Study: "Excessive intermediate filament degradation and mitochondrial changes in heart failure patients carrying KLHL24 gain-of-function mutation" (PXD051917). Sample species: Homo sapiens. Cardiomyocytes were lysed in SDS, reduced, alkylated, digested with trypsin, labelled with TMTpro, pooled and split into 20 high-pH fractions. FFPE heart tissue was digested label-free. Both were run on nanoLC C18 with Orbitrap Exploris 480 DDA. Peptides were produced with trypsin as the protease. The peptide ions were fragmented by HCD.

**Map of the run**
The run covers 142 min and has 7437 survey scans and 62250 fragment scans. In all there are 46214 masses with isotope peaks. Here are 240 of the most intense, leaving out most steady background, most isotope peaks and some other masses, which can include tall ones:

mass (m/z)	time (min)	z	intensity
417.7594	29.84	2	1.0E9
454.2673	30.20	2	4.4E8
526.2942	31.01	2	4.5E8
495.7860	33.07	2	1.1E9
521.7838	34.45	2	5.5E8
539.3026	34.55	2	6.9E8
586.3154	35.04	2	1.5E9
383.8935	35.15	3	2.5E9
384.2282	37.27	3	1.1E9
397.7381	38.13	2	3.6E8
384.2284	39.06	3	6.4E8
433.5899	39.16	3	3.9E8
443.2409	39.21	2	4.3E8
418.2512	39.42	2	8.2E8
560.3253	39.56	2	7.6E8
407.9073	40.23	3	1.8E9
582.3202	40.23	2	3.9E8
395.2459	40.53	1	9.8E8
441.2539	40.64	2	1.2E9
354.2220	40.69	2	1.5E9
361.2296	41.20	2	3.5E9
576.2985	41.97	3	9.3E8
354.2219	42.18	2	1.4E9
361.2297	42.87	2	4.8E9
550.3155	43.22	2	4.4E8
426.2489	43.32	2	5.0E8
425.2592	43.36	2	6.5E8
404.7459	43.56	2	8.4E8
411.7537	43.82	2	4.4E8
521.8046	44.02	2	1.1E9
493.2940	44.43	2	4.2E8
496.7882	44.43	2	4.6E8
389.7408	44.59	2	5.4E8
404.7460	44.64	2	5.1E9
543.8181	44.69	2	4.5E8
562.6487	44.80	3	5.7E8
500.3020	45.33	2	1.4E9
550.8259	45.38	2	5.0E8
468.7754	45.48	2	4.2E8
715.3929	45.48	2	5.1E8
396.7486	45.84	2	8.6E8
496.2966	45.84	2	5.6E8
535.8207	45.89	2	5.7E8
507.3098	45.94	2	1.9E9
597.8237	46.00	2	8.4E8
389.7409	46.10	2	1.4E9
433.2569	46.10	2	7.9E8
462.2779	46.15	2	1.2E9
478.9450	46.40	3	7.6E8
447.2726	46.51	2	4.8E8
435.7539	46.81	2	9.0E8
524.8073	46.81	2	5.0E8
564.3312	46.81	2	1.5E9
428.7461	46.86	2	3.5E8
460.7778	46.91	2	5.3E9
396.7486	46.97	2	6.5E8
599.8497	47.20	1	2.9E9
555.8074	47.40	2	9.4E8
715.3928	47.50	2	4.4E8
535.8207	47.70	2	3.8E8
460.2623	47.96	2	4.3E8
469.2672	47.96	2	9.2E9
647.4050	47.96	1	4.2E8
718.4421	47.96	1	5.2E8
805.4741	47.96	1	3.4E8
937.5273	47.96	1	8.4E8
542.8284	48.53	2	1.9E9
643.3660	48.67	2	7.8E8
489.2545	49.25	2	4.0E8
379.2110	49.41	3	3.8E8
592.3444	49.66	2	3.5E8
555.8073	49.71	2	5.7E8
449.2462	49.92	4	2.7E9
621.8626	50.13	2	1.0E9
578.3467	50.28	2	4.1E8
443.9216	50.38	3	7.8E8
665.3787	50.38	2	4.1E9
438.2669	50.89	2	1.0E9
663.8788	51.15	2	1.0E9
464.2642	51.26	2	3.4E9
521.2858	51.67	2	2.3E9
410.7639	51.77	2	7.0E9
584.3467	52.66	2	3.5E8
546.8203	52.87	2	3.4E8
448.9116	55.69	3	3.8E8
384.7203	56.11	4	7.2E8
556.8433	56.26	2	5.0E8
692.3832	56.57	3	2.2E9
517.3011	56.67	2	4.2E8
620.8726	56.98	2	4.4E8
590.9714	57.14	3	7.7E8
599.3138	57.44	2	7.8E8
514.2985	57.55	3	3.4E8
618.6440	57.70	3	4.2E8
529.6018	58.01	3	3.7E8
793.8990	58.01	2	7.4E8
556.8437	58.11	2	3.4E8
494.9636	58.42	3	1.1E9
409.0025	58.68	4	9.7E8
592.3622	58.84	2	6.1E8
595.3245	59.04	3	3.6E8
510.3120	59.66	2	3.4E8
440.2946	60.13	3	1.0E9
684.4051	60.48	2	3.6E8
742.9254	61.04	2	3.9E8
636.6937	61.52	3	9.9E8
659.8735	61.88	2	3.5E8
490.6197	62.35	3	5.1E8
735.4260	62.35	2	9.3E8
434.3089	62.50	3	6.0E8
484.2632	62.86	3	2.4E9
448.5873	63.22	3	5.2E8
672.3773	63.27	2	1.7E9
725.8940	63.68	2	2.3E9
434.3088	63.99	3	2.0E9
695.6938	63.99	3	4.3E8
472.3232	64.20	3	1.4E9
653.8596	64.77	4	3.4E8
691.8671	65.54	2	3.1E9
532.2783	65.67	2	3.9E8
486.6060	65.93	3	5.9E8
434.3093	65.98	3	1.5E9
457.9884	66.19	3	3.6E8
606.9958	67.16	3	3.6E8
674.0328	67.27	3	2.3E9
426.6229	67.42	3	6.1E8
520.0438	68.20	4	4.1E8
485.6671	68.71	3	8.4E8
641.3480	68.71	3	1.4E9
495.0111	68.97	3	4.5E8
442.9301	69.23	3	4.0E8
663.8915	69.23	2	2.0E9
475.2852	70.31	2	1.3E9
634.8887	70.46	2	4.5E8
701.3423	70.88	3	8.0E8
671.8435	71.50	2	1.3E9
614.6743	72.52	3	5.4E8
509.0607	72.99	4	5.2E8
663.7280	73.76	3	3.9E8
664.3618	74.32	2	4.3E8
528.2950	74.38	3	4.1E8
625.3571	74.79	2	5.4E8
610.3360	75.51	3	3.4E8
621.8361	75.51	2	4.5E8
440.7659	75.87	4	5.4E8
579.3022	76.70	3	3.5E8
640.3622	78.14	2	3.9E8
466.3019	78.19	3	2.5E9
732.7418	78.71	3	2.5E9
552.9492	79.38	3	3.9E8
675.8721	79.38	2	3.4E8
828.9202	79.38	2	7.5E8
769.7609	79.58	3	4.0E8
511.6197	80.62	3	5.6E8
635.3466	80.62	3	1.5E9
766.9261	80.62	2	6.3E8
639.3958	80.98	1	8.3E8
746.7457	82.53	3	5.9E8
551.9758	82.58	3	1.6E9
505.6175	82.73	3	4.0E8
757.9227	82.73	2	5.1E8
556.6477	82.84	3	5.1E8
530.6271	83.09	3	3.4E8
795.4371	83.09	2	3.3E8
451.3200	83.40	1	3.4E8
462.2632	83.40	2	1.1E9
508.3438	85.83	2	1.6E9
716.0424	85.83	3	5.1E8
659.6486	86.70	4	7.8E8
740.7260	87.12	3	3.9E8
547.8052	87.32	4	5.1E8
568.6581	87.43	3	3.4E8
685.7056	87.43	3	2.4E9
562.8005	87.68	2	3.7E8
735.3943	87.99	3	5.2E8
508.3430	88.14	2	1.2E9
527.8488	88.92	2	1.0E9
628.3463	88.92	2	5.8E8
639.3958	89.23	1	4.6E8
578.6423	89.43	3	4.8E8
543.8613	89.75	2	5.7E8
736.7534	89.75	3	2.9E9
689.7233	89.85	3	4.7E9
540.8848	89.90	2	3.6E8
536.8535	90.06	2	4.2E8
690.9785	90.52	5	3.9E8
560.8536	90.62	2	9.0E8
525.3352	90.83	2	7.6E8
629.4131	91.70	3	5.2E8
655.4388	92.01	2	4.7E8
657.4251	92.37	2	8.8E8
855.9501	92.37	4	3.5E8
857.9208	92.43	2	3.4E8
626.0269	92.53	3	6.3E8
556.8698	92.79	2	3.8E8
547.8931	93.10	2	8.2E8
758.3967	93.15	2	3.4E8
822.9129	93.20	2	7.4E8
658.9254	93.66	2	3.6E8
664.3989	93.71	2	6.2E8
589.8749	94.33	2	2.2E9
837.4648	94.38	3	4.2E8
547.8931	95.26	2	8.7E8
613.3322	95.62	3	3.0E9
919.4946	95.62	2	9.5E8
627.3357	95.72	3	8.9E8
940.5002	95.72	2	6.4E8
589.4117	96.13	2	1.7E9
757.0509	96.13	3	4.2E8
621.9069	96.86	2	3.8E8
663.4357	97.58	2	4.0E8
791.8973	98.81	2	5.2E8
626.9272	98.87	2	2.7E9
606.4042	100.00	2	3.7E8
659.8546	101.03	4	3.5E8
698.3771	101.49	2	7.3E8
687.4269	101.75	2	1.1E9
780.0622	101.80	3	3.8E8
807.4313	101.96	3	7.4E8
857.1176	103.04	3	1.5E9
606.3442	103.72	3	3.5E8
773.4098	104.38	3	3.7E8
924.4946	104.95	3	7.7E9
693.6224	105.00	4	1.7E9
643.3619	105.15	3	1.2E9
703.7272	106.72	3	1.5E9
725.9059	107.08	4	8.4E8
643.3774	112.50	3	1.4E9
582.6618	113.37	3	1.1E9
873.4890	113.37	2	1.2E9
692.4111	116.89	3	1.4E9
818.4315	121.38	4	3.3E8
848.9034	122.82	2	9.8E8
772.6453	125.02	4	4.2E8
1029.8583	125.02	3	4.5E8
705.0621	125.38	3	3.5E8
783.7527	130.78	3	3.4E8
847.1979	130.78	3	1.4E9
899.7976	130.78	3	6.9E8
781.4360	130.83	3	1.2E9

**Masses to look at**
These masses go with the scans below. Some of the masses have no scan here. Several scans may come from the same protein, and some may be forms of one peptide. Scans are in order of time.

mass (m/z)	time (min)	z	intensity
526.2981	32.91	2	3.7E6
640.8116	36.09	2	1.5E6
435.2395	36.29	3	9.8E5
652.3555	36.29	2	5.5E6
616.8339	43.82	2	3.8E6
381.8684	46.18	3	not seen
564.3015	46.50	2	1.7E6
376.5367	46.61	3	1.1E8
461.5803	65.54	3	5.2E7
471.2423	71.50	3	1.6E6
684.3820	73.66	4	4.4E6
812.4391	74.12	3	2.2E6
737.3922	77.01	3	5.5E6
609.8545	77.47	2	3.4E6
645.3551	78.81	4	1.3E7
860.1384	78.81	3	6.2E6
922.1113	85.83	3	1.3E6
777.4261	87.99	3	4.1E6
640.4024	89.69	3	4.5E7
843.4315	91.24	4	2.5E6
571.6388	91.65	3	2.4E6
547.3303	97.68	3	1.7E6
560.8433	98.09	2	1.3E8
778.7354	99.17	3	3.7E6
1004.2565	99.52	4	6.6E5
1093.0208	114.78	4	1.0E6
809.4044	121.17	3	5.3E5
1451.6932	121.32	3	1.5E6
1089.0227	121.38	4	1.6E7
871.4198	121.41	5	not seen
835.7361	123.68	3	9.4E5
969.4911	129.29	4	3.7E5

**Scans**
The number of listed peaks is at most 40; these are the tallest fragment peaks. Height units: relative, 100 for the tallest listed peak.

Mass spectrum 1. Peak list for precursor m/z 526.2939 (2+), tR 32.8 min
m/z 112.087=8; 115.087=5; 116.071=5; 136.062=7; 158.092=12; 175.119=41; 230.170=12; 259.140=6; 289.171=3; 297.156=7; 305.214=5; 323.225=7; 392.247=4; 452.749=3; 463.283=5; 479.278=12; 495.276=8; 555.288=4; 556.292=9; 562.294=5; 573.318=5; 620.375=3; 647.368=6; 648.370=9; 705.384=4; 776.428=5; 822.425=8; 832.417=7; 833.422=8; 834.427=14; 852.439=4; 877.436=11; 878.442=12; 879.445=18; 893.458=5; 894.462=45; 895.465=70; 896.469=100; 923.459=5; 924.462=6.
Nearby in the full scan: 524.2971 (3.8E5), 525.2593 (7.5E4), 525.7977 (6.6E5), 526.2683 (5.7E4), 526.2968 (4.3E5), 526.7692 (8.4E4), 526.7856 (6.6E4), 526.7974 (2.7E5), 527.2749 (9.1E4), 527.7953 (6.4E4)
Interpretation: (+304.21)-ANSAGATR (prob. 0.99)
From: Gelsolin (GSN, P06396)
Matched peaks: 112.087: imm R-NH3; 158.092: y1-NH3; 175.119: y1; 259.140: y2-NH3; 305.214: cleaved tag; 562.294: y6; 648.370: b4; 705.384: b5; 776.428: b6

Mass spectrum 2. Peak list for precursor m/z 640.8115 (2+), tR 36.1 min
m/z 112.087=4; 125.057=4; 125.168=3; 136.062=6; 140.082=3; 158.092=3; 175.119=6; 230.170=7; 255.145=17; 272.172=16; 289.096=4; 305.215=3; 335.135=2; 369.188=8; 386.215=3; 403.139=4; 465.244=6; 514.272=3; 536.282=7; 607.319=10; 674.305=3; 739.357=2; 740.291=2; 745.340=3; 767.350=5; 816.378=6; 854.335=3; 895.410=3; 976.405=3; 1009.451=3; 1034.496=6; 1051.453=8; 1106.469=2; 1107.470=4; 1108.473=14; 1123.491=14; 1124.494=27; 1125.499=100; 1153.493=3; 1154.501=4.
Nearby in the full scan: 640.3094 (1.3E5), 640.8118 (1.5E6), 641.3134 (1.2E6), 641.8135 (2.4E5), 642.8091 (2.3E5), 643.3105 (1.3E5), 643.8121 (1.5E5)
Interpretation: (+304.21)-C(+57.02)AAC(+57.02)QNPR (prob. 0.99)
From: E3 SUMO-protein ligase RanBP2 (RANBP2, P49792)
Matched peaks: 112.087: imm R-NH3; 158.092: y1-NH3; 175.119: y1; 255.145: y2-NH3; 272.172: y2; 305.215: cleaved tag; 369.188: y3-NH3; 386.215: y3; 403.139: C(+57.02)QN internal; 465.244: b1; 514.272: y4; 536.282: b2; 607.319: b3; 674.305: y5; 739.357: a4; 745.340: y6; 767.350: b4; 816.378: y7; 895.410: b5; 1009.451: b6

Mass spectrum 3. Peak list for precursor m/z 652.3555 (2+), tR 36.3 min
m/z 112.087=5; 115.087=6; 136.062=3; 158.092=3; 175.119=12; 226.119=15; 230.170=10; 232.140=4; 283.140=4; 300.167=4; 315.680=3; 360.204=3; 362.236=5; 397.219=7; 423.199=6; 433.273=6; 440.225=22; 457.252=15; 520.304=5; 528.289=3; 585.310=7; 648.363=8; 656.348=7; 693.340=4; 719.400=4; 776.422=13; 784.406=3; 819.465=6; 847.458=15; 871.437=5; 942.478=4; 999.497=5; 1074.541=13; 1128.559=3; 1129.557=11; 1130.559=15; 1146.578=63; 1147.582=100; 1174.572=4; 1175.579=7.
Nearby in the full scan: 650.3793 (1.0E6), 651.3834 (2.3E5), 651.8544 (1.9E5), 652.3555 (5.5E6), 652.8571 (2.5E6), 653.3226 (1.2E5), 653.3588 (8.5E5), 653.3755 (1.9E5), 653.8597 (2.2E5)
Interpretation: (+304.21)-GASQAGAPQGR (prob. 0.99)
From: Gelsolin (GSN, P06396)
Matched peaks: 112.087: imm R-NH3; 158.092: y1-NH3; 175.119: y1; 226.119: GAP internal; 232.140: y2; 283.140: PQG internal; 362.236: b1; 433.273: b2; 440.225: y4-NH3; 457.252: y4; 520.304: b3; 528.289: y5; 585.310: y6; 648.363: b4; 656.348: y7; 719.400: b5; 776.422: b6; 784.406: y8; 819.465: a7; 847.458: b7; 871.437: y9; 942.478: y10

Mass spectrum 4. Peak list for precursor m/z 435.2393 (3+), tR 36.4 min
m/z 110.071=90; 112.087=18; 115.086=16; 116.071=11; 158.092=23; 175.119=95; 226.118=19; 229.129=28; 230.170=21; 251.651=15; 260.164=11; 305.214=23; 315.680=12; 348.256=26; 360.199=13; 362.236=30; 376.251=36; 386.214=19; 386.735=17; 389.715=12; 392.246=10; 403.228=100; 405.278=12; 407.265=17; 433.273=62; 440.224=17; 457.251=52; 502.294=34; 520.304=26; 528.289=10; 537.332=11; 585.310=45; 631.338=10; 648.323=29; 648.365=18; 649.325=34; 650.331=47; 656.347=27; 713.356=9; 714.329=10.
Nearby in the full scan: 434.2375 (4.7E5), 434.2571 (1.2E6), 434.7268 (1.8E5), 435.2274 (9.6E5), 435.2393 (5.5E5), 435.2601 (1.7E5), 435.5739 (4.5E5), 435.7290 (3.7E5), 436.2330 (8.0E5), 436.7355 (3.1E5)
Same neutral mass as scan 3, at another charge and at about the same time. The peaks in common include scan 3's b2, b3, b4, y1, y4, y5, y6 and y7.
Interpretation: (+304.21)-GASQAGAPQGR (prob. 0.99)
From: Gelsolin (GSN, P06396)
Matched peaks: 112.087: imm R-NH3; 158.092: y1-NH3; 175.119: y1; 226.118: PQ internal; 229.129: y4++; 305.214: cleaved tag; 360.199: y3; 362.236: b1; 405.278: a2; 433.273: b2; 440.224: y4-NH3; 457.251: y4; 502.294: b3-H2O; 520.304: b3; 528.289: y5; 585.310: y6; 631.338: b4-NH3; 648.365: b4; 656.347: y7

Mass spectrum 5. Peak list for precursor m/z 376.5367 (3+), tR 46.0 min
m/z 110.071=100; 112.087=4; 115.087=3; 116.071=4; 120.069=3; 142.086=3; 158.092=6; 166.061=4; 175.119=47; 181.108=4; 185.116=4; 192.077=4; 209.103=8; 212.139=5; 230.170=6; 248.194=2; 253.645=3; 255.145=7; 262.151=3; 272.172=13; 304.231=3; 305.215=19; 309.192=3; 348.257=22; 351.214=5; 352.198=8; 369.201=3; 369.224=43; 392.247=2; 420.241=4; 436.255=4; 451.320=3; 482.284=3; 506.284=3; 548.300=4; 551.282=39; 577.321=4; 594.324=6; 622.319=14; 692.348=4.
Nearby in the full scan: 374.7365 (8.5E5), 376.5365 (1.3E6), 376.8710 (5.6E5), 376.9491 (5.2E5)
Interpretation: (+304.21)-MDAHPPR (prob. 0.99)
From: Gelsolin (GSN, P06396)
Matched peaks: 110.071: imm H; 112.087: imm R-NH3; 158.092: y1-NH3; 175.119: y1; 181.108: AH-CO internal; 185.116: y3++; 209.103: AH internal; 253.645: y4++; 255.145: y2-NH3; 272.172: y2; 305.215: cleaved tag; 351.214: y3-H2O; 352.198: y3-NH3; 369.224: y3; 436.255: b1; 506.284: y4; 551.282: b2; 577.321: y5; 594.324: a3; 622.319: b3; 692.348: y6

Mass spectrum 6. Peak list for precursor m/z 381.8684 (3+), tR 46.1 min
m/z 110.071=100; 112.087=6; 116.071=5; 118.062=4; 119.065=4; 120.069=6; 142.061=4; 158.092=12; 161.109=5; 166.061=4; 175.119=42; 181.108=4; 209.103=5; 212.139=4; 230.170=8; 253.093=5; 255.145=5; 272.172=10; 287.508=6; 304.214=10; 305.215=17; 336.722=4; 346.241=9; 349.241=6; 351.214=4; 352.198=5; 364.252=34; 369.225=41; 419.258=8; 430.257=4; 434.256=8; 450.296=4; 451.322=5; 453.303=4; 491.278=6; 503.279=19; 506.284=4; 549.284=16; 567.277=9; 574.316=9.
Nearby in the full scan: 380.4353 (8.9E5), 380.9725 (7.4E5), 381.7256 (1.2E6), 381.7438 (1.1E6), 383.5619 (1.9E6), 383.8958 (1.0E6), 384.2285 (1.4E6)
Relative to scan 5, the neutral mass is about 16.00 Da heavier. The peaks in common include scan 5's y1, y2, y3 and y4. Shifted by that mass: that scan's b2 to 567.277.
Interpretation: (+304.21)-M(+15.99)DAHPPR (prob. 0.99)
From: Gelsolin (GSN, P06396)
Matched peaks: 110.071: imm H; 112.087: imm R-NH3; 158.092: y1-NH3; 175.119: y1; 181.108: AH-CO internal; 209.103: AH internal; 255.145: y2-NH3; 272.172: y2; 305.215: cleaved tag; 351.214: y3-H2O; 352.198: y3-NH3; 369.225: y3; 503.279: b2-CH4SO; 506.284: y4; 567.277: b2; 574.316: b3-CH4SO

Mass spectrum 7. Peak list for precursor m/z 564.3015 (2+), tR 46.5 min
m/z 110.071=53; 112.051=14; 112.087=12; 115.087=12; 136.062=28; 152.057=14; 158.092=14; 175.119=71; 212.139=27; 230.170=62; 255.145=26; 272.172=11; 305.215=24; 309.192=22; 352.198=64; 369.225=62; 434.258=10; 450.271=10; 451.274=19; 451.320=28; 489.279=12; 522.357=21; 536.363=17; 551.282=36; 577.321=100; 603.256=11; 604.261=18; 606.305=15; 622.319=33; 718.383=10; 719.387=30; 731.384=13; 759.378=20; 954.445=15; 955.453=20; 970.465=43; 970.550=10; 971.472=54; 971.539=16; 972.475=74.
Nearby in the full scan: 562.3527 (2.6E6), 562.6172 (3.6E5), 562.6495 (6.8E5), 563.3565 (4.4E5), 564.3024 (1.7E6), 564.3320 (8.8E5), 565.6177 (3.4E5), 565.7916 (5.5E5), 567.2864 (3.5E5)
Same neutral mass as scan 5, in a different charge state and at about the same time. Recurring here: scan 5's b2, b3, y1, y2, y3 and y5.
Interpretation: (+304.21)-MDAHPPR (prob. 0.98)
From: Gelsolin (GSN, P06396)
Matched peaks: 110.071: imm H; 112.087: imm R-NH3; 158.092: y1-NH3; 175.119: y1; 255.145: y2-NH3; 272.172: y2; 305.215: cleaved tag; 352.198: y3-NH3; 369.225: y3; 551.282: b2; 577.321: y5; 622.319: b3; 731.384: a4; 759.378: b4

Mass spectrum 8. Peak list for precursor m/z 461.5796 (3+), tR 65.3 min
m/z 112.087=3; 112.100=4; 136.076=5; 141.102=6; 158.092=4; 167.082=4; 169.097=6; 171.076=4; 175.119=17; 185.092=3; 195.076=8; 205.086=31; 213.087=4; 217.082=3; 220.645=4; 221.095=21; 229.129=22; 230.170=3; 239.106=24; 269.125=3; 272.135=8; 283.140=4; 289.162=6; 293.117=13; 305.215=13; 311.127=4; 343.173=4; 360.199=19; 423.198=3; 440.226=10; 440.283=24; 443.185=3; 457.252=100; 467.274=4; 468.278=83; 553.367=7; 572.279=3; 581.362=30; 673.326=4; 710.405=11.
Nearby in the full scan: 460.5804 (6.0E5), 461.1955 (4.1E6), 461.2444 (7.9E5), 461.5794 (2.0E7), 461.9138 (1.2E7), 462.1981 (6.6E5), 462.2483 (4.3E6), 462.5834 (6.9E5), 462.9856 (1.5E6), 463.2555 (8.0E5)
Interpretation: (+304.21)-YIETDPANR (prob. 0.99)
From: Gelsolin (GSN, P06396)
Matched peaks: 112.087: imm R-NH3; 136.076: imm Y; 141.102: PA-CO internal; 158.092: y1-NH3; 169.097: PA internal; 175.119: y1; 185.092: DP-CO internal; 213.087: DP internal; 217.082: TD internal; 229.129: y4++; 272.135: y2-NH3; 283.140: PAN internal; 289.162: y2; 305.215: cleaved tag; 343.173: y3-NH3; 360.199: y3; 440.226: y4-NH3; 440.283: a1; 457.252: y4; 468.278: b1; 553.367: a2; 572.279: y5; 581.362: b2; 673.326: y6; 710.405: b3

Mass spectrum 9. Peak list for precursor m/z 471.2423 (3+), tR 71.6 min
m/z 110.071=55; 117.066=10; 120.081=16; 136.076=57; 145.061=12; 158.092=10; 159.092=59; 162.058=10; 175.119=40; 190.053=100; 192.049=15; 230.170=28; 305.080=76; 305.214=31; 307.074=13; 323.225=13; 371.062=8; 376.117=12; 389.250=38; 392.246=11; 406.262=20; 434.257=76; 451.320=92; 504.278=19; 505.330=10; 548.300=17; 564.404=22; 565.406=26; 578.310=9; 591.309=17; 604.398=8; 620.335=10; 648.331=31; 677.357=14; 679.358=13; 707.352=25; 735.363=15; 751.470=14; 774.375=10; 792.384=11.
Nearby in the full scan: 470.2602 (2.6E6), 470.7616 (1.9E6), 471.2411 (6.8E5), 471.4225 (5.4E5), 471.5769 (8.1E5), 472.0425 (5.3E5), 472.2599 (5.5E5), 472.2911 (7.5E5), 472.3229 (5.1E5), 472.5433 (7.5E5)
Interpretation: (+304.21)-EWGSGSDTLR (prob. 0.99)
From: Sarcoplasmic/endoplasmic reticulum calcium ATPase 2 (ATP2A2, P16615)
Matched peaks: 158.092: y1-NH3; 159.092: imm W; 175.119: y1; 305.214: cleaved tag; 389.250: y3; 406.262: a1; 434.257: b1; 504.278: y4; 591.309: y5; 620.335: b2; 648.331: y6; 677.357: b3; 735.363: y7; 774.375: y8-H2O; 792.384: y8

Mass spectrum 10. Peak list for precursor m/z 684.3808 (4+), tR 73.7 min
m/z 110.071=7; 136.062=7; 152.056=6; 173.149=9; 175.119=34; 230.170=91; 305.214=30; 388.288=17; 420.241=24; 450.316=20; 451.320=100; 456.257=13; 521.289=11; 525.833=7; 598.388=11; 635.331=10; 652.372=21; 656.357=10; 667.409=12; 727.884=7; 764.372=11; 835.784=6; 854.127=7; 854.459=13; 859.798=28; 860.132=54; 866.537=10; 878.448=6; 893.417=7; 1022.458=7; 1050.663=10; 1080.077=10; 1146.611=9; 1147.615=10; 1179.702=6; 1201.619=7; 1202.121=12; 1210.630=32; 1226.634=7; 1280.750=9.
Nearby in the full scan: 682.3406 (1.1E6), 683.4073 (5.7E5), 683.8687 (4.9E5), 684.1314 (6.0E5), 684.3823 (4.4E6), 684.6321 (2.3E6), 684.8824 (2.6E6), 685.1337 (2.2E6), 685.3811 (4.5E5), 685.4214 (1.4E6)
Interpretation: (+304.21)-DSQEEEK(+304.21)TEALTSAK(+304.21)R (prob. 0.99)
From: Gelsolin (GSN, P06396)
Matched peaks: 175.119: y1; 305.214: cleaved tag; 420.241: b1; 525.833: y7++; 635.331: b3; 727.884: b7++; 764.372: b4; 854.127: b15+++; 854.459: b15+++ M+1; 866.537: y5; 878.448: b10++; 893.417: b5; 1022.458: b6; 1050.663: y7; 1179.702: y8; 1280.750: y9

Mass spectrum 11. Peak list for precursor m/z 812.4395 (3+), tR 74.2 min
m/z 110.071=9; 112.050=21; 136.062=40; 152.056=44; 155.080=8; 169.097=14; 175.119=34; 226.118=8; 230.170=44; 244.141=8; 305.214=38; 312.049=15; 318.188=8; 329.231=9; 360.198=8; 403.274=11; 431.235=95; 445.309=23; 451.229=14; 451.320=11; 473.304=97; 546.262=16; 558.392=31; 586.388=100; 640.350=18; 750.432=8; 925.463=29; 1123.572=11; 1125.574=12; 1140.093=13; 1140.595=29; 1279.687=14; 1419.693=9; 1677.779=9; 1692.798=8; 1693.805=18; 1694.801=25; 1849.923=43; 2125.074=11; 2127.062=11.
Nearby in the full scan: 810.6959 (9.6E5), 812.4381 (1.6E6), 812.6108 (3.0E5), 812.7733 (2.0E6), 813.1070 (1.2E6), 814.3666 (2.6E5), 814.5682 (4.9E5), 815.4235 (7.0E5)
Interpretation: (+304.21)-PALPAGTEDTAK(+304.21)EDAANR (prob. 0.90)
From: Gelsolin (GSN, P06396)
Matched peaks: 169.097: PA internal; 175.119: y1; 226.118: PAG internal; 305.214: cleaved tag; 360.198: y3; 431.235: y4; 445.309: a2; 473.304: b2; 546.262: y5; 558.392: a3; 586.388: b3; 640.350: y9++; 925.463: y15++; 1279.687: y9; 1849.923: y15

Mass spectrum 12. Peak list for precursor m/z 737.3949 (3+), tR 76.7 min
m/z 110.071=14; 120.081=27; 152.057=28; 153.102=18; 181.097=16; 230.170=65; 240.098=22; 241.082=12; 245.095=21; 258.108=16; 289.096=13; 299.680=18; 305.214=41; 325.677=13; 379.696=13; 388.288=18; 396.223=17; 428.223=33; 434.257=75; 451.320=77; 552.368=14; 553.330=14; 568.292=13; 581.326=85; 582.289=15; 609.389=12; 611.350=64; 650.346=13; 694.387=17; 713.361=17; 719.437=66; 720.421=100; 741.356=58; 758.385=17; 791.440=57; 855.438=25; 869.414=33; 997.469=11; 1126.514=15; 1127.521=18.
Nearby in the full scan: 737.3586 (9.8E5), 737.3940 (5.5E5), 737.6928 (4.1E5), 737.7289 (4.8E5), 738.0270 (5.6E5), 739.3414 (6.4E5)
Interpretation: (+304.21)-ERWGSNELPAEEGK(+304.21) (prob. 0.60)
From: Sarcoplasmic/endoplasmic reticulum calcium ATPase 2 (ATP2A2, P16615), if the peptide is right
Matched peaks: 305.214: cleaved tag; 434.257: b1; 451.320: y1; 582.289: b7++
Probably co-isolated: (+304.21)-EFC(+57.02)QQEVEPM(+15.99)C(+57.02)K(+304.21) (3+), giving 581.326: b2; 611.350: y2; 741.356: b3; 758.385: y3; 855.438: y4; 869.414: b4; 997.469: b5; 1126.514: b6

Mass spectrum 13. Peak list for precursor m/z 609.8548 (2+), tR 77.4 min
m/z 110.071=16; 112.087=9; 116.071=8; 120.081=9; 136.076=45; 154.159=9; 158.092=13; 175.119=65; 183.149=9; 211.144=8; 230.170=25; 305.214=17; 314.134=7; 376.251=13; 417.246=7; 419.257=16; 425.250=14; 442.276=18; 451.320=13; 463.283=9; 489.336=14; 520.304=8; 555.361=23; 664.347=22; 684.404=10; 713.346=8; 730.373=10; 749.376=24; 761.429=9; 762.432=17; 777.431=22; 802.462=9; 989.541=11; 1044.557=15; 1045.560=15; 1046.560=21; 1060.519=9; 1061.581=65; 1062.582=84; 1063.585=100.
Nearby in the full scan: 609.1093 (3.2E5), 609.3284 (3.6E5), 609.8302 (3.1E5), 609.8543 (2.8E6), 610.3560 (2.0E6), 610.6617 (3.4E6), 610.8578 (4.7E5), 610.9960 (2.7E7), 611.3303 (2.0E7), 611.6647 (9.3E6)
Interpretation: (+304.21)-TEELPLGR (prob. 0.98)
From: Glutaminyl-peptide cyclotransferase-like protein (QPCTL, Q9NXS2)
Matched peaks: 112.087: imm R-NH3; 158.092: y1-NH3; 175.119: y1; 305.214: cleaved tag; 425.250: y4-NH3; 442.276: y4; 555.361: y5; 664.347: b3; 684.404: y6; 777.431: b4

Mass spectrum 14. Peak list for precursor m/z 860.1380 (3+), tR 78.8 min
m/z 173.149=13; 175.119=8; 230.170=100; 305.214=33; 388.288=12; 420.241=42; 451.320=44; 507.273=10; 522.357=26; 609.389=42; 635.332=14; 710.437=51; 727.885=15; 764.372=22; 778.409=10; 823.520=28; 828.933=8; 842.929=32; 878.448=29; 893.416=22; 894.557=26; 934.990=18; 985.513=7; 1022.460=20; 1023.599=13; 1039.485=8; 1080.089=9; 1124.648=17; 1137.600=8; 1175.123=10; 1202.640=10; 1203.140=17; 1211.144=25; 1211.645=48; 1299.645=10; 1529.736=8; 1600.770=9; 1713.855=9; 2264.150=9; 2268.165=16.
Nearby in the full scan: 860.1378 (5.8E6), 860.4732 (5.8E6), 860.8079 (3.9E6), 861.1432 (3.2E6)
Compared with scan 10, this peptide measures about 156.10 Da lighter. Recurring here: that scan's b1, b3, b4, b5, b6, b7++ and b10++. Moved by the same mass: scan 10's y5 to 710.437 (y4 here), y7 to 894.557 (y6 here), y8 to 1023.599 (y7 here), y9 to 1124.648 (y8 here).
Interpretation: (+304.21)-DSQEEEK(+304.21)TEALTSAK(+304.21) (prob. 0.99)
From: Gelsolin (GSN, P06396)
Matched peaks: 305.214: cleaved tag; 420.241: b1; 451.320: y1; 507.273: b2; 522.357: y2; 609.389: y3; 635.332: b3; 710.437: y4; 727.885: b7++; 764.372: b4; 778.409: b8++; 823.520: y5; 842.929: b9++; 878.448: b10++; 893.416: b5; 894.557: y6; 934.990: b11++; 985.513: b12++; 1022.460: b6; 1023.599: y7; 1080.089: y14++; 1124.648: y8

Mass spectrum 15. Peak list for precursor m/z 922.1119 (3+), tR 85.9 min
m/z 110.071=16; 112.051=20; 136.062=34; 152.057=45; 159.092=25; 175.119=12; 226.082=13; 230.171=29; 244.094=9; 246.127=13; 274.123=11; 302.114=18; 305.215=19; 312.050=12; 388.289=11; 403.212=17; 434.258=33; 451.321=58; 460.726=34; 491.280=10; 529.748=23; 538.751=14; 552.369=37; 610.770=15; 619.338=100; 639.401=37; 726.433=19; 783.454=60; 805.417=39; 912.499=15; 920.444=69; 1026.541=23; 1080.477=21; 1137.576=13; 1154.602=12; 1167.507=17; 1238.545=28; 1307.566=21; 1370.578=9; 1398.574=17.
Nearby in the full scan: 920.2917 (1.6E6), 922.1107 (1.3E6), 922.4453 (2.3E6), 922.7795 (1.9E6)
Interpretation: (+304.21)-EGQWDC(+57.02)SAC(+57.02)LVQNEGSSTK(+304.21) (prob. 0.99)
From: E3 SUMO-protein ligase RanBP2 (RANBP2, P49792)
Matched peaks: 159.092: imm W; 226.082: NE-H2O internal; 244.094: NE internal; 246.127: C(+57.02)L-CO internal; 274.123: C(+57.02)L internal; 302.114: WD internal; 305.215: cleaved tag; 434.258: b1; 451.321: y1; 491.280: b2; 552.369: y2; 619.338: b3; 639.401: y3; 726.433: y4; 783.454: y5; 805.417: b4; 912.499: y6; 920.444: b5; 1026.541: y7; 1080.477: b6; 1137.576: y8-NH3; 1154.602: y8; 1167.507: b7; 1238.545: b8; 1370.578: a9; 1398.574: b9

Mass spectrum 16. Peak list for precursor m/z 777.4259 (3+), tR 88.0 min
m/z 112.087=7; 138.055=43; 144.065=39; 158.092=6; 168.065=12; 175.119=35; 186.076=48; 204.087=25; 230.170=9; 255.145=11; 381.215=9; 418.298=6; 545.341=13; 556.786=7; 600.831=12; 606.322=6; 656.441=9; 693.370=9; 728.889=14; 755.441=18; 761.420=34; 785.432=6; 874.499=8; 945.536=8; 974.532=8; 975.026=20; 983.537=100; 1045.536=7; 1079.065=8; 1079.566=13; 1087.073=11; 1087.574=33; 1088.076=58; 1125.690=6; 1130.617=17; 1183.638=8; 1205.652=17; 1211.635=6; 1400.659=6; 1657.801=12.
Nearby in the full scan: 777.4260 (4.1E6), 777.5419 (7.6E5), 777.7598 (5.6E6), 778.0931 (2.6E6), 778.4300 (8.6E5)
Interpretation: (+304.21)-LVRPGEEDNAAISEVGTIR (prob. 0.90)
From: Bone morphogenetic protein receptor type-2 (BMPR2, Q13873)
Matched peaks: 112.087: imm R-NH3; 158.092: y1-NH3; 175.119: y1; 381.215: y7++; 418.298: b1; 545.341: y5; 600.831: b8++; 656.441: b3-NH3; 693.370: b10++; 728.889: b11++; 761.420: y7; 785.432: b12++; 874.499: y8; 945.536: y9; 1130.617: y11; 1183.638: b8-NH3; 1657.801: y16

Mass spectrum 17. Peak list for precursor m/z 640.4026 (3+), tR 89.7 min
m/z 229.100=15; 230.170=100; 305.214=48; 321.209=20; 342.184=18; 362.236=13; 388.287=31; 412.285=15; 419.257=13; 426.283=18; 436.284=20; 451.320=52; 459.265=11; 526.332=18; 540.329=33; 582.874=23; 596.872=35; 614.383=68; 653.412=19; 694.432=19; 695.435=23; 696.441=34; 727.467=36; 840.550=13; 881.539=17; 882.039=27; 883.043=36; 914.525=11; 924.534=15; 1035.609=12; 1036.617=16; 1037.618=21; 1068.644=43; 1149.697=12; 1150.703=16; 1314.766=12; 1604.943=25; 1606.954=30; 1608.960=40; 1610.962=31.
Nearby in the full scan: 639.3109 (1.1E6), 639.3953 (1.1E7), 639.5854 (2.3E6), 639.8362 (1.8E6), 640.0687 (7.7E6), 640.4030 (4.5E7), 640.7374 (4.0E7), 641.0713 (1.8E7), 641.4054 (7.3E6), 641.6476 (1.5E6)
Interpretation: (+304.21)-GGK(+304.21)PMIIYK(+304.21) (prob. 0.99)
From: Gelsolin (GSN, P06396)
Matched peaks: 305.214: cleaved tag; 342.184: PMI internal; 362.236: b1; 419.257: b2; 426.283: b3++; 451.320: y1; 540.329: b5++; 596.872: b6++; 614.383: y2; 653.412: b7++; 727.467: y3; 840.550: y4; 1068.644: y6

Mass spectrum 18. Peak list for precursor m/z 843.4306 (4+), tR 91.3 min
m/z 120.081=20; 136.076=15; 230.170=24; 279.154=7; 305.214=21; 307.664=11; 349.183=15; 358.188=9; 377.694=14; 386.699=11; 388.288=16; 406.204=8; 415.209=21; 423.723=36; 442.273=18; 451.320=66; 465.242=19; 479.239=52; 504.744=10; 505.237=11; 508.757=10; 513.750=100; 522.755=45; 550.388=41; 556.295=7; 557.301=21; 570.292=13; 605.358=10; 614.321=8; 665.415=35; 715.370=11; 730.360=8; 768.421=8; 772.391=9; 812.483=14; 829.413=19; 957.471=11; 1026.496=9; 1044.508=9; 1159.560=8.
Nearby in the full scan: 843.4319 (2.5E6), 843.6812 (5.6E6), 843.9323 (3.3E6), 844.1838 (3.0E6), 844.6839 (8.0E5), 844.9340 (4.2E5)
Interpretation: (+304.21)-HDGTGGQSIYGDK(+304.21)FEDENFDVK(+304.21) (prob. 0.99)
From: E3 SUMO-protein ligase RanBP2 (RANBP2, P49792)
Matched peaks: 120.081: imm F; 136.076: imm Y; 279.154: b2++; 305.214: cleaved tag; 307.664: b3++; 349.183: b4-H2O++; 358.188: b4++; 377.694: b5-H2O++; 386.699: b5++; 406.204: b6-H2O++; 415.209: b6++; 442.273: b1; 451.320: y1; 479.239: b7++; 513.750: b8-H2O++; 522.755: b8++; 550.388: y2; 557.301: b2; 570.292: b9-H2O++; 605.358: GDK(+304.21) internal; 614.321: b3; 665.415: y3; 715.370: b4; 768.421: YGDK(+304.21) internal; 772.391: b5; 812.483: y4; 829.413: b6; 957.471: b7; 1026.496: b8-H2O; 1044.508: b8

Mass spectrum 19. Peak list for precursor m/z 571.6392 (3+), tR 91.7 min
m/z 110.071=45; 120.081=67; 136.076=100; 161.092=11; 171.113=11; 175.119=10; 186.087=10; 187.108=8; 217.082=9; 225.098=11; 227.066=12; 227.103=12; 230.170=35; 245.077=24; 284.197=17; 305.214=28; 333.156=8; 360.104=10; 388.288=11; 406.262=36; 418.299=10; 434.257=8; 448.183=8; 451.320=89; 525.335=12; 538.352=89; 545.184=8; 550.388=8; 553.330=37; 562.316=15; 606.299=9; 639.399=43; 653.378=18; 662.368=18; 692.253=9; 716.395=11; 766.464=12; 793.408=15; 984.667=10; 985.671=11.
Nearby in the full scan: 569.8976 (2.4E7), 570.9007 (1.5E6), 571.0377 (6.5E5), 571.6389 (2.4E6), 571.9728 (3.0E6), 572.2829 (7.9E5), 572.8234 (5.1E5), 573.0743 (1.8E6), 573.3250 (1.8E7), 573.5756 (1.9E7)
Interpretation: IGIFGQDEDVTSK(+304.21) (prob. 0.85)
From: Sarcoplasmic/endoplasmic reticulum calcium ATPase 2 (ATP2A2, P16615)
Matched peaks: 120.081: imm F; 171.113: b2; 284.197: b3; 305.214: cleaved tag; 333.156: FGQ internal; 360.104: DED internal; 448.183: FGQD internal; 451.320: y1; 538.352: y2; 639.399: y3

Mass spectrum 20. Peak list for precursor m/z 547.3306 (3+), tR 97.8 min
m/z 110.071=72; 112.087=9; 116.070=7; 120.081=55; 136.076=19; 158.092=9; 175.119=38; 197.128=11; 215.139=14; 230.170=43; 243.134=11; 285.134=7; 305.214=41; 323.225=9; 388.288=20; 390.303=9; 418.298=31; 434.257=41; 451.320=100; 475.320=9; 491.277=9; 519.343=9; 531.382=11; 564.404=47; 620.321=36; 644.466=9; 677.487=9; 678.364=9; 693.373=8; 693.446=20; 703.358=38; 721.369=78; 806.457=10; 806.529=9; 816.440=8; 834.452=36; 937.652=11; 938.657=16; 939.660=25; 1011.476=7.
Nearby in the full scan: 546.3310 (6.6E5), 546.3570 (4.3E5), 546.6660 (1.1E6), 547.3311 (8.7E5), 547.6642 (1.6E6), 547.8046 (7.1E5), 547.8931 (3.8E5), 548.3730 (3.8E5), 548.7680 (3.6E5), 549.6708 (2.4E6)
Interpretation: (+304.21)-EGETIIELK(+304.21) (prob. 0.99)
From: Leukocyte surface antigen CD47 (CD47, Q08722)
Matched peaks: 197.128: TI-H2O internal; 215.139: TI internal; 243.134: IE internal; 305.214: cleaved tag; 434.257: b1; 451.320: y1; 491.277: b2; 564.404: y2; 620.321: b3; 693.373: a4; 693.446: y3; 703.358: b4-H2O; 721.369: b4; 806.457: a5; 806.529: y4; 816.440: b5-H2O; 834.452: b5

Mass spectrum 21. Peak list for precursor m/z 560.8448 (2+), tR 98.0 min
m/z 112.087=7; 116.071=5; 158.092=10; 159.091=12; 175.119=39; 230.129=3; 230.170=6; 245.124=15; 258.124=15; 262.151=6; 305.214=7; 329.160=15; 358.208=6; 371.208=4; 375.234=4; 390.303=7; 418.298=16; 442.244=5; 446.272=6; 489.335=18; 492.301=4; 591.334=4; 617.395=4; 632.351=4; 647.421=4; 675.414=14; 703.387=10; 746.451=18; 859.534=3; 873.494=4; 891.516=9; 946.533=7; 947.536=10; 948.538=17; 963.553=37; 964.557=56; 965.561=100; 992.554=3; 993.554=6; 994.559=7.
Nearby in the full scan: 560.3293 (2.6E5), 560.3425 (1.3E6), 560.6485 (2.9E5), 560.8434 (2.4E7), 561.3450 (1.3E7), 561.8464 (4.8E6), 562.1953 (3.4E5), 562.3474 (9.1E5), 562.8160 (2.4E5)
Interpretation: (+304.21)-IAWALSR (prob. 0.99)
From: Lactoylglutathione lyase (GLO1, Q04760)
Matched peaks: 112.087: imm R-NH3; 158.092: y1-NH3; 159.091: imm W; 175.119: y1; 245.124: y2-NH3; 262.151: y2; 305.214: cleaved tag; 329.160: AWA internal; 358.208: y3-NH3; 371.208: WAL internal; 375.234: y3; 390.303: a1; 418.298: b1; 442.244: AWAL internal; 446.272: y4; 489.335: b2; 632.351: y5; 647.421: a3; 675.414: b3; 703.387: y6; 746.451: b4; 859.534: b5

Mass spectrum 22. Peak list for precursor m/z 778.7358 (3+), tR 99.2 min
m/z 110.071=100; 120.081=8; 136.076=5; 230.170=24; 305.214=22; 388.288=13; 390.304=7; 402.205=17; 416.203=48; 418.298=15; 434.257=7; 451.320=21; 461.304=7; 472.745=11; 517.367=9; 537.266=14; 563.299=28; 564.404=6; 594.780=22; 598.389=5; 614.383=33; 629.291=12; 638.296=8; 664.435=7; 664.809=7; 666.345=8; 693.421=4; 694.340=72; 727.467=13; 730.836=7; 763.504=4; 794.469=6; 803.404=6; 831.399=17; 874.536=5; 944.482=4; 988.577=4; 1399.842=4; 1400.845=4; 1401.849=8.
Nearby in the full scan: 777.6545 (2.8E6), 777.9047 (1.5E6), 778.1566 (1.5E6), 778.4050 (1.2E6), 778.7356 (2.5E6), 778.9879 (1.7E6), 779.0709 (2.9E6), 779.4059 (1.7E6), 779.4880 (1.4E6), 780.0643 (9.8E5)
Interpretation: (+304.21)-EEMHLEDSANFIK(+304.21)Y (prob. 0.99)
From: Sarcoplasmic/endoplasmic reticulum calcium ATPase 2 (ATP2A2, P16615)
Matched peaks: 110.071: imm H; 120.081: imm F; 136.076: imm Y; 305.214: cleaved tag; 416.203: b4++; 434.257: b1; 472.745: b5++; 537.266: b6++; 563.299: b2; 594.780: b7++; 614.383: y2; 629.291: b8-H2O++; 638.296: b8++; 664.809: b9-H2O++; 666.345: a3; 694.340: b3; 727.467: y3; 730.836: b10++; 803.404: a4; 831.399: b4; 874.536: y4; 944.482: b5; 988.577: y5

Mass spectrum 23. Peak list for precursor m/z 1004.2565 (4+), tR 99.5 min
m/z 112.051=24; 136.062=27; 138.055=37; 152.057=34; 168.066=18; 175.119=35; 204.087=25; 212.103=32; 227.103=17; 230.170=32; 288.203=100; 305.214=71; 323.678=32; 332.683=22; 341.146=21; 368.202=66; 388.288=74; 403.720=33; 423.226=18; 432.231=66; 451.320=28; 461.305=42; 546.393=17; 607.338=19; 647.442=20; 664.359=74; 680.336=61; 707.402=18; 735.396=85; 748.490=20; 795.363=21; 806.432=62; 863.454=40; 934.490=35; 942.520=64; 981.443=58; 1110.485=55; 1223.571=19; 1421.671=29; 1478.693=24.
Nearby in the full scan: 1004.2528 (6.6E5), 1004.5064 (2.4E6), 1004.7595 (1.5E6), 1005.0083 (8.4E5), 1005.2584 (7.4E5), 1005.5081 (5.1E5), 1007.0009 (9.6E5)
Interpretation: (+304.21)-GSGTGAAGASDTTIK(+304.21)PNPENTGPTLEWDNYDLR (prob. 0.99)
From: E3 SUMO-protein ligase RanBP2 (RANBP2, P49792) (or a close relative)
Matched peaks: 175.119: y1; 212.103: PN internal; 227.103: PE internal; 288.203: y2; 305.214: cleaved tag; 341.146: NPE internal; 546.393: IK(+304.21) internal; 607.338: b4; 647.442: TIK(+304.21) internal; 664.359: b5; 680.336: y5; 707.402: a6; 735.396: b6; 748.490: TTIK(+304.21) internal; 795.363: y6; 806.432: b7; 863.454: b8; 934.490: b9; 942.520: b15++; 981.443: y7; 1110.485: y8; 1223.571: y9; 1421.671: y11; 1478.693: y12

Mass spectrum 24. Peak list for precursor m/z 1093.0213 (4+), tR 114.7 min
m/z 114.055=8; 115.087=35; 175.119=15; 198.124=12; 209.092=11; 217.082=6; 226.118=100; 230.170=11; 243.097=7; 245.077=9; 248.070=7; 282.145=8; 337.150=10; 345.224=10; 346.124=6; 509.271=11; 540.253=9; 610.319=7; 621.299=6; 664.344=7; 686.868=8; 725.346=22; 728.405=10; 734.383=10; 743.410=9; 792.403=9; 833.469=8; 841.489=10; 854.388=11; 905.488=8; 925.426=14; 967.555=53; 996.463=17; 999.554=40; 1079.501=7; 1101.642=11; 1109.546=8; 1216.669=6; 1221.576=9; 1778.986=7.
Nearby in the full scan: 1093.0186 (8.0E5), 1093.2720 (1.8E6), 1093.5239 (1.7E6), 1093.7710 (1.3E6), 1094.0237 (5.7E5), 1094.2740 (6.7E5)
Interpretation: (+42.01)-AEPQPPSGGLTDEAALSC(+57.02)C(+57.02)SDADPSTK(+304.21)DFLLQQTM(+15.99)LR (prob. 0.60)
From: Lactoylglutathione lyase (GLO1, Q04760), if the peptide is right
Matched peaks: 114.055: b1; 175.119: y1; 243.097: b2; 664.344: y5; 728.405: y6-CH4SO; 792.403: y6; 841.489: y7-CH4SO; 905.488: y7; 967.555: y14-CH4SO++; 999.554: y14++; 1101.642: y9-CH4SO; 1216.669: y10-CH4SO

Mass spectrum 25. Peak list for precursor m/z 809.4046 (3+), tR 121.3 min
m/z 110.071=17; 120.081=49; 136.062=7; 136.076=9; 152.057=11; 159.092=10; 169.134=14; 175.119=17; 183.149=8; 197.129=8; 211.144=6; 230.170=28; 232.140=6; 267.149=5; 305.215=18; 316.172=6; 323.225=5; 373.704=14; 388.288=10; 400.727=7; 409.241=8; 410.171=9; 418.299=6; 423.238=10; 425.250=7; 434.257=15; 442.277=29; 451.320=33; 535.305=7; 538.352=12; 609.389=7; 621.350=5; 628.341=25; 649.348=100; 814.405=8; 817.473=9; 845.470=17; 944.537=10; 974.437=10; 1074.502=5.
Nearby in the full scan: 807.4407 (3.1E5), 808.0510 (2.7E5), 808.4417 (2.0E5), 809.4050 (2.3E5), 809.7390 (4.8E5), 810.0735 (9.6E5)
Interpretation: (+304.21)-ETNPVVFFDVC(+57.02)ADGEPLGR (prob. 0.99)
From: E3 SUMO-protein ligase RanBP2 (RANBP2, P49792)
Matched peaks: 120.081: imm F; 169.134: PV-CO internal; 175.119: y1; 183.149: PL-CO internal; 197.129: PV internal; 211.144: PL internal; 232.140: y2; 305.215: cleaved tag; 410.171: FFD internal; 425.250: y4-NH3; 434.257: b1; 442.277: y4; 535.305: b2; 621.350: a3; 628.341: y6; 649.348: b3; 814.405: y8; 817.473: a5; 845.470: b5; 944.537: b6; 974.437: y9

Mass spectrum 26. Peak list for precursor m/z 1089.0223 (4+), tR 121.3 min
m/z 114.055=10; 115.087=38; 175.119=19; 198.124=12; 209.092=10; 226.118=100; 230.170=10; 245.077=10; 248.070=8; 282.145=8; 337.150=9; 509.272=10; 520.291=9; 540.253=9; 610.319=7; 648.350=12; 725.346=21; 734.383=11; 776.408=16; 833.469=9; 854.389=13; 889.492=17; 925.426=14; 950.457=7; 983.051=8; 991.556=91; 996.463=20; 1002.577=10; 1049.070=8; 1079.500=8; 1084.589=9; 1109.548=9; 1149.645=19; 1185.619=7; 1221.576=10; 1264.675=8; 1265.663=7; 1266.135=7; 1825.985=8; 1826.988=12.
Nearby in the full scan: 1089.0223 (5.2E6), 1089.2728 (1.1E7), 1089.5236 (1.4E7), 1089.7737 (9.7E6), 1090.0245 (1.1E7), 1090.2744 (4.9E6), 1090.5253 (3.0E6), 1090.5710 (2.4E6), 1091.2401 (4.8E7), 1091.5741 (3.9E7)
Interpretation: (+42.01)-AEPQPPSGGLTDEAALSC(+57.02)C(+57.02)SDADPSTK(+304.21)DFLLQQTMLR (prob. 0.90)
From: Lactoylglutathione lyase (GLO1, Q04760)
Matched peaks: 114.055: b1; 175.119: y1; 282.145: PPS internal; 509.272: PPSGGL internal; 520.291: y4; 648.350: y5; 776.408: y6; 833.469: PSTK(+304.21)D internal; 889.492: y7; 983.051: y14-NH3++; 991.556: y14++; 1002.577: y8; 1049.070: y15++; 1084.589: y16++; 1149.645: y9; 1185.619: y18++; 1264.675: y10

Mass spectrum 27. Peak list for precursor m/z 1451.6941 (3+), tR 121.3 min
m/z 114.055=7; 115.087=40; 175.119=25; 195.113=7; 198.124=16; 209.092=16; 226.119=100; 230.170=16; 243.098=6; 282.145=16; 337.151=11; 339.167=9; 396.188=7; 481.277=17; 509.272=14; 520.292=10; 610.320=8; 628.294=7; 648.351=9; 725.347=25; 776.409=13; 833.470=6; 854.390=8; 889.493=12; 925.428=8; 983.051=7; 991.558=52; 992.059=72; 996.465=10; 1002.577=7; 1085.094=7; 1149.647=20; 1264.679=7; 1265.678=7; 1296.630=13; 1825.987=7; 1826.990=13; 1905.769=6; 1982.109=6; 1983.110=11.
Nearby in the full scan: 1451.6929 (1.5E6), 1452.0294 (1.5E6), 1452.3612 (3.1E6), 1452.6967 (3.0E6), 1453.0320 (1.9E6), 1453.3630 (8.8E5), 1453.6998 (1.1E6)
Same neutral mass as scan 26, at another charge and at about the same time. Shared peaks include that scan's y4, y5, y6, y7, y8, y9, y10 and y14++.
Interpretation: (+42.01)-AEPQPPSGGLTDEAALSC(+57.02)C(+57.02)SDADPSTK(+304.21)DFLLQQTMLR (prob. 0.90)
From: Lactoylglutathione lyase (GLO1, Q04760)
Matched peaks: 114.055: b1; 175.119: y1; 243.098: b2; 282.145: PPS internal; 339.167: PPSG internal; 396.188: PPSGG internal; 509.272: PPSGGL internal; 520.292: y4; 648.351: y5; 776.409: y6; 833.470: PSTK(+304.21)D internal; 889.493: y7; 983.051: y14-NH3++; 991.558: y14++; 992.059: y14++ M+1; 1002.577: y8; 1149.647: y9; 1264.679: y10; 1265.678: y10 M+1; 1982.109: y14; 1983.110: y14 M+1

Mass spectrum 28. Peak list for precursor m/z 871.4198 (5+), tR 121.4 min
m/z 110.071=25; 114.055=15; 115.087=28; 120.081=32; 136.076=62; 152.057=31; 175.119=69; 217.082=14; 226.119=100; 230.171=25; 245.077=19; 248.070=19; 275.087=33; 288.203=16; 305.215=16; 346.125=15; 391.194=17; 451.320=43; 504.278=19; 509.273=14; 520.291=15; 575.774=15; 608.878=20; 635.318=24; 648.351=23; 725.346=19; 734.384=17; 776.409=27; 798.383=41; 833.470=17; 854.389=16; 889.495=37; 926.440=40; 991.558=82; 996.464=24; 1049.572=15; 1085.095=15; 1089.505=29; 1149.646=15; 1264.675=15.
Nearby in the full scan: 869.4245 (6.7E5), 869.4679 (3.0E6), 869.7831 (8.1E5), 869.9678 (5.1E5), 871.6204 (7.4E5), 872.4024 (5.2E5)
Same neutral mass as scan 27, in a different charge state and at about the same time. The peaks in common include scan 27's y1, y4, y5, y6, y7, y9, y10 and y14++.
Interpretation: (+42.01)-AEPQPPSGGLTDEAALSC(+57.02)C(+57.02)SDADPSTK(+304.21)DFLLQQTMLR (prob. 0.90)
From: Lactoylglutathione lyase (GLO1, Q04760)
Matched peaks: 114.055: b1; 120.081: imm F; 175.119: y1; 288.203: y2; 305.215: cleaved tag; 346.125: TDE internal; 509.273: PPSGGL internal; 520.291: y4; 648.351: y5; 776.409: y6; 833.470: PSTK(+304.21)D internal; 889.495: y7; 926.440: y21+++; 991.558: y14++; 1149.646: y9; 1264.675: y10

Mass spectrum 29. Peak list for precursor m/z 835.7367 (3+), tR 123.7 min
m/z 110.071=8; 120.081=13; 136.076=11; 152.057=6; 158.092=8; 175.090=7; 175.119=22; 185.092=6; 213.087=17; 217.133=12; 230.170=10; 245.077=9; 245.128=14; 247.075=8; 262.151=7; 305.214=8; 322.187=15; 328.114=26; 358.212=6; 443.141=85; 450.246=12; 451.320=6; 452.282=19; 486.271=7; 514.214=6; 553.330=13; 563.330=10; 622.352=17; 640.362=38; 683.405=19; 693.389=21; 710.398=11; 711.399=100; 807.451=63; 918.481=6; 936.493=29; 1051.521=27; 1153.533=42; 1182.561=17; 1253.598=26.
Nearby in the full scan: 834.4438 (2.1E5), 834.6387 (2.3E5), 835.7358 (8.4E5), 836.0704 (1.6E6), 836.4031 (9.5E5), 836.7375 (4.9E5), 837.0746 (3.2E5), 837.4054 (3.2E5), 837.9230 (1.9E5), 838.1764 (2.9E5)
Interpretation: (+304.21)-FTSAPDDDVAMDEPFLQFR (prob. 0.99)
From: Putative FERM domain-containing protein FRMD8P1 (FRMD8P1, Q9BZ68) (or a close relative)
Matched peaks: 120.081: imm F; 158.092: y1-NH3; 175.119: y1; 185.092: PD-CO internal; 213.087: PD internal; 217.133: PF-CO internal; 245.077: DE internal; 245.128: PF internal; 247.075: MD internal; 305.214: cleaved tag; 322.187: y2; 328.114: PDD internal; 358.212: PFL internal; 443.141: PDDD internal; 450.246: y3; 452.282: b1; 486.271: PFLQ internal; 553.330: b2; 563.330: y4; 622.352: b3-H2O; 640.362: b3; 683.405: a4; 693.389: b4-H2O; 710.398: y5; 711.399: b4; 807.451: y6; 918.481: y7-H2O; 936.493: y7; 1051.521: y8; 1153.533: b8; 1182.561: y9; 1253.598: y10

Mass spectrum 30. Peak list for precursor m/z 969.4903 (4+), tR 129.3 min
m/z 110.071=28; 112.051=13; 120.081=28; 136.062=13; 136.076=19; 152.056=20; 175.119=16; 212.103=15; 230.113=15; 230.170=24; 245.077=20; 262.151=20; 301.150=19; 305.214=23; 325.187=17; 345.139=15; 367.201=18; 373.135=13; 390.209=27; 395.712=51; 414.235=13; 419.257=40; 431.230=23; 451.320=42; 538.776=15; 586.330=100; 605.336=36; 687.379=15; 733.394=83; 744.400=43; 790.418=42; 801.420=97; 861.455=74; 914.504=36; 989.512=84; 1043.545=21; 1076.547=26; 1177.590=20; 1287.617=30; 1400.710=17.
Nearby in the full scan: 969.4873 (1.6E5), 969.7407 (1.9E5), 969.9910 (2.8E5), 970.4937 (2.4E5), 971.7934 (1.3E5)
Interpretation: (+304.21)-NWQGAQSTQDEVAASAILTAQLDEELGGTPVQSR (prob. 0.99)
From: Gelsolin (GSN, P06396)
Matched peaks: 175.119: y1; 212.103: TQ-H2O internal; 230.113: TQ internal; 245.077: DE internal; 262.151: y2; 301.150: TAQ internal; 305.214: cleaved tag; 325.187: PVQ internal; 345.139: TQD internal; 373.135: QDE internal; 390.209: y3; 414.235: LTAQ internal; 419.257: b1; 586.330: y5; 605.336: b2; 687.379: y6; 733.394: b3; 744.400: y7; 790.418: b4; 801.420: y8; 861.455: b5; 914.504: y9; 989.512: b6; 1043.545: y10; 1076.547: b7; 1177.590: b8; 1287.617: y12; 1400.710: y13

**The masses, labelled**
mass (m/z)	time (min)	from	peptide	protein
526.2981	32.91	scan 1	(+304.21)-ANSAGATR	GSN
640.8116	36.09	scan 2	(+304.21)-C(+57.02)AAC(+57.02)QNPR	RANBP2
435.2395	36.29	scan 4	(+304.21)-GASQAGAPQGR	GSN
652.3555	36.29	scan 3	(+304.21)-GASQAGAPQGR	GSN
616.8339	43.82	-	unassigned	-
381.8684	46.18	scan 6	(+304.21)-M(+15.99)DAHPPR	GSN
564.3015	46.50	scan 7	(+304.21)-MDAHPPR	GSN
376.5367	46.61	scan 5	(+304.21)-MDAHPPR	GSN
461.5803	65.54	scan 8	(+304.21)-YIETDPANR	GSN
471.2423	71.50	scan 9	(+304.21)-EWGSGSDTLR	ATP2A2
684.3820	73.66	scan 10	(+304.21)-DSQEEEK(+304.21)TEALTSAK(+304.21)R	GSN
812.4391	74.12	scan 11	(+304.21)-PALPAGTEDTAK(+304.21)EDAANR	GSN
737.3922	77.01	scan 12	(+304.21)-ERWGSNELPAEEGK(+304.21) (uncertain)	ATP2A2, if the peptide is right
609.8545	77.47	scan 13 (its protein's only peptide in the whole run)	(+304.21)-TEELPLGR	QPCTL (rests on one peptide)
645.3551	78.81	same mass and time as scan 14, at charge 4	(+304.21)-DSQEEEK(+304.21)TEALTSAK(+304.21)	GSN
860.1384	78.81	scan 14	(+304.21)-DSQEEEK(+304.21)TEALTSAK(+304.21)	GSN
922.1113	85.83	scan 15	(+304.21)-EGQWDC(+57.02)SAC(+57.02)LVQNEGSSTK(+304.21)	RANBP2
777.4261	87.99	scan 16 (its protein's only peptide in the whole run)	(+304.21)-LVRPGEEDNAAISEVGTIR	BMPR2 (rests on one peptide)
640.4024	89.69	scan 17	(+304.21)-GGK(+304.21)PMIIYK(+304.21)	GSN
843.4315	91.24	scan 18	(+304.21)-HDGTGGQSIYGDK(+304.21)FEDENFDVK(+304.21)	RANBP2
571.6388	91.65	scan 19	IGIFGQDEDVTSK(+304.21)	ATP2A2
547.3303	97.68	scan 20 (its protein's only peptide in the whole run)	(+304.21)-EGETIIELK(+304.21)	CD47 (rests on one peptide)
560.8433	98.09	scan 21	(+304.21)-IAWALSR	GLO1
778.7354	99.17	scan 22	(+304.21)-EEMHLEDSANFIK(+304.21)Y	ATP2A2
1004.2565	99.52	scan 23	(+304.21)-GSGTGAAGASDTTIK(+304.21)PNPENTGPTLEWDNYDLR	RANBP2 (or a close relative)
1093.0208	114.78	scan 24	(+42.01)-AEPQPPSGGLTDEAALSC(+57.02)C(+57.02)SDADPSTK(+304.21)DFLLQQTM(+15.99)LR (uncertain)	GLO1, if the peptide is right
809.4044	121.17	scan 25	(+304.21)-ETNPVVFFDVC(+57.02)ADGEPLGR	RANBP2
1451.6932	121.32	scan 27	(+42.01)-AEPQPPSGGLTDEAALSC(+57.02)C(+57.02)SDADPSTK(+304.21)DFLLQQTMLR	GLO1
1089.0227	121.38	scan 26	(+42.01)-AEPQPPSGGLTDEAALSC(+57.02)C(+57.02)SDADPSTK(+304.21)DFLLQQTMLR	GLO1
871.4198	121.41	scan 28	(+42.01)-AEPQPPSGGLTDEAALSC(+57.02)C(+57.02)SDADPSTK(+304.21)DFLLQQTMLR	GLO1
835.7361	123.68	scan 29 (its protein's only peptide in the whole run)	(+304.21)-FTSAPDDDVAMDEPFLQFR	FRMD8P1 (or a close relative) (rests on one peptide)
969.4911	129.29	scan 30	(+304.21)-NWQGAQSTQDEVAASAILTAQLDEELGGTPVQSR	GSN

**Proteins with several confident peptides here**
- Scans 1, 3, 4, 5, 6, 7, 8, 10, 11, 14, 17 and 30: 9 peptides of Gelsolin (GSN, P06396). These scans cover residues 33-43, 278-295, 492-525, 540-548, 570-577, 662-668 and 714-738 of its 782 residues.
- Scans 2, 15, 18, 23 and 25: 5 peptides of E3 SUMO-protein ligase RanBP2 (RANBP2, P49792). These scans cover residues 1480-1506, 2198-2230, 3061-3079 and 3130-3151 of its 3224 residues. 1 of the peptides could also come from a close relative.
- Scans 9, 19 and 22: 3 peptides of Sarcoplasmic/endoplasmic reticulum calcium ATPase 2 (ATP2A2, P16615). These scans cover residues 550-559, 573-586 and 638-650 of its 1042 residues. Scan 12 may belong here too.
- Scans 21, 26, 27 and 28: 2 peptides of Lactoylglutathione lyase (GLO1, Q04760). These scans cover residues 2-38 and 89-95 of its 184 residues. Scan 24 may belong here too.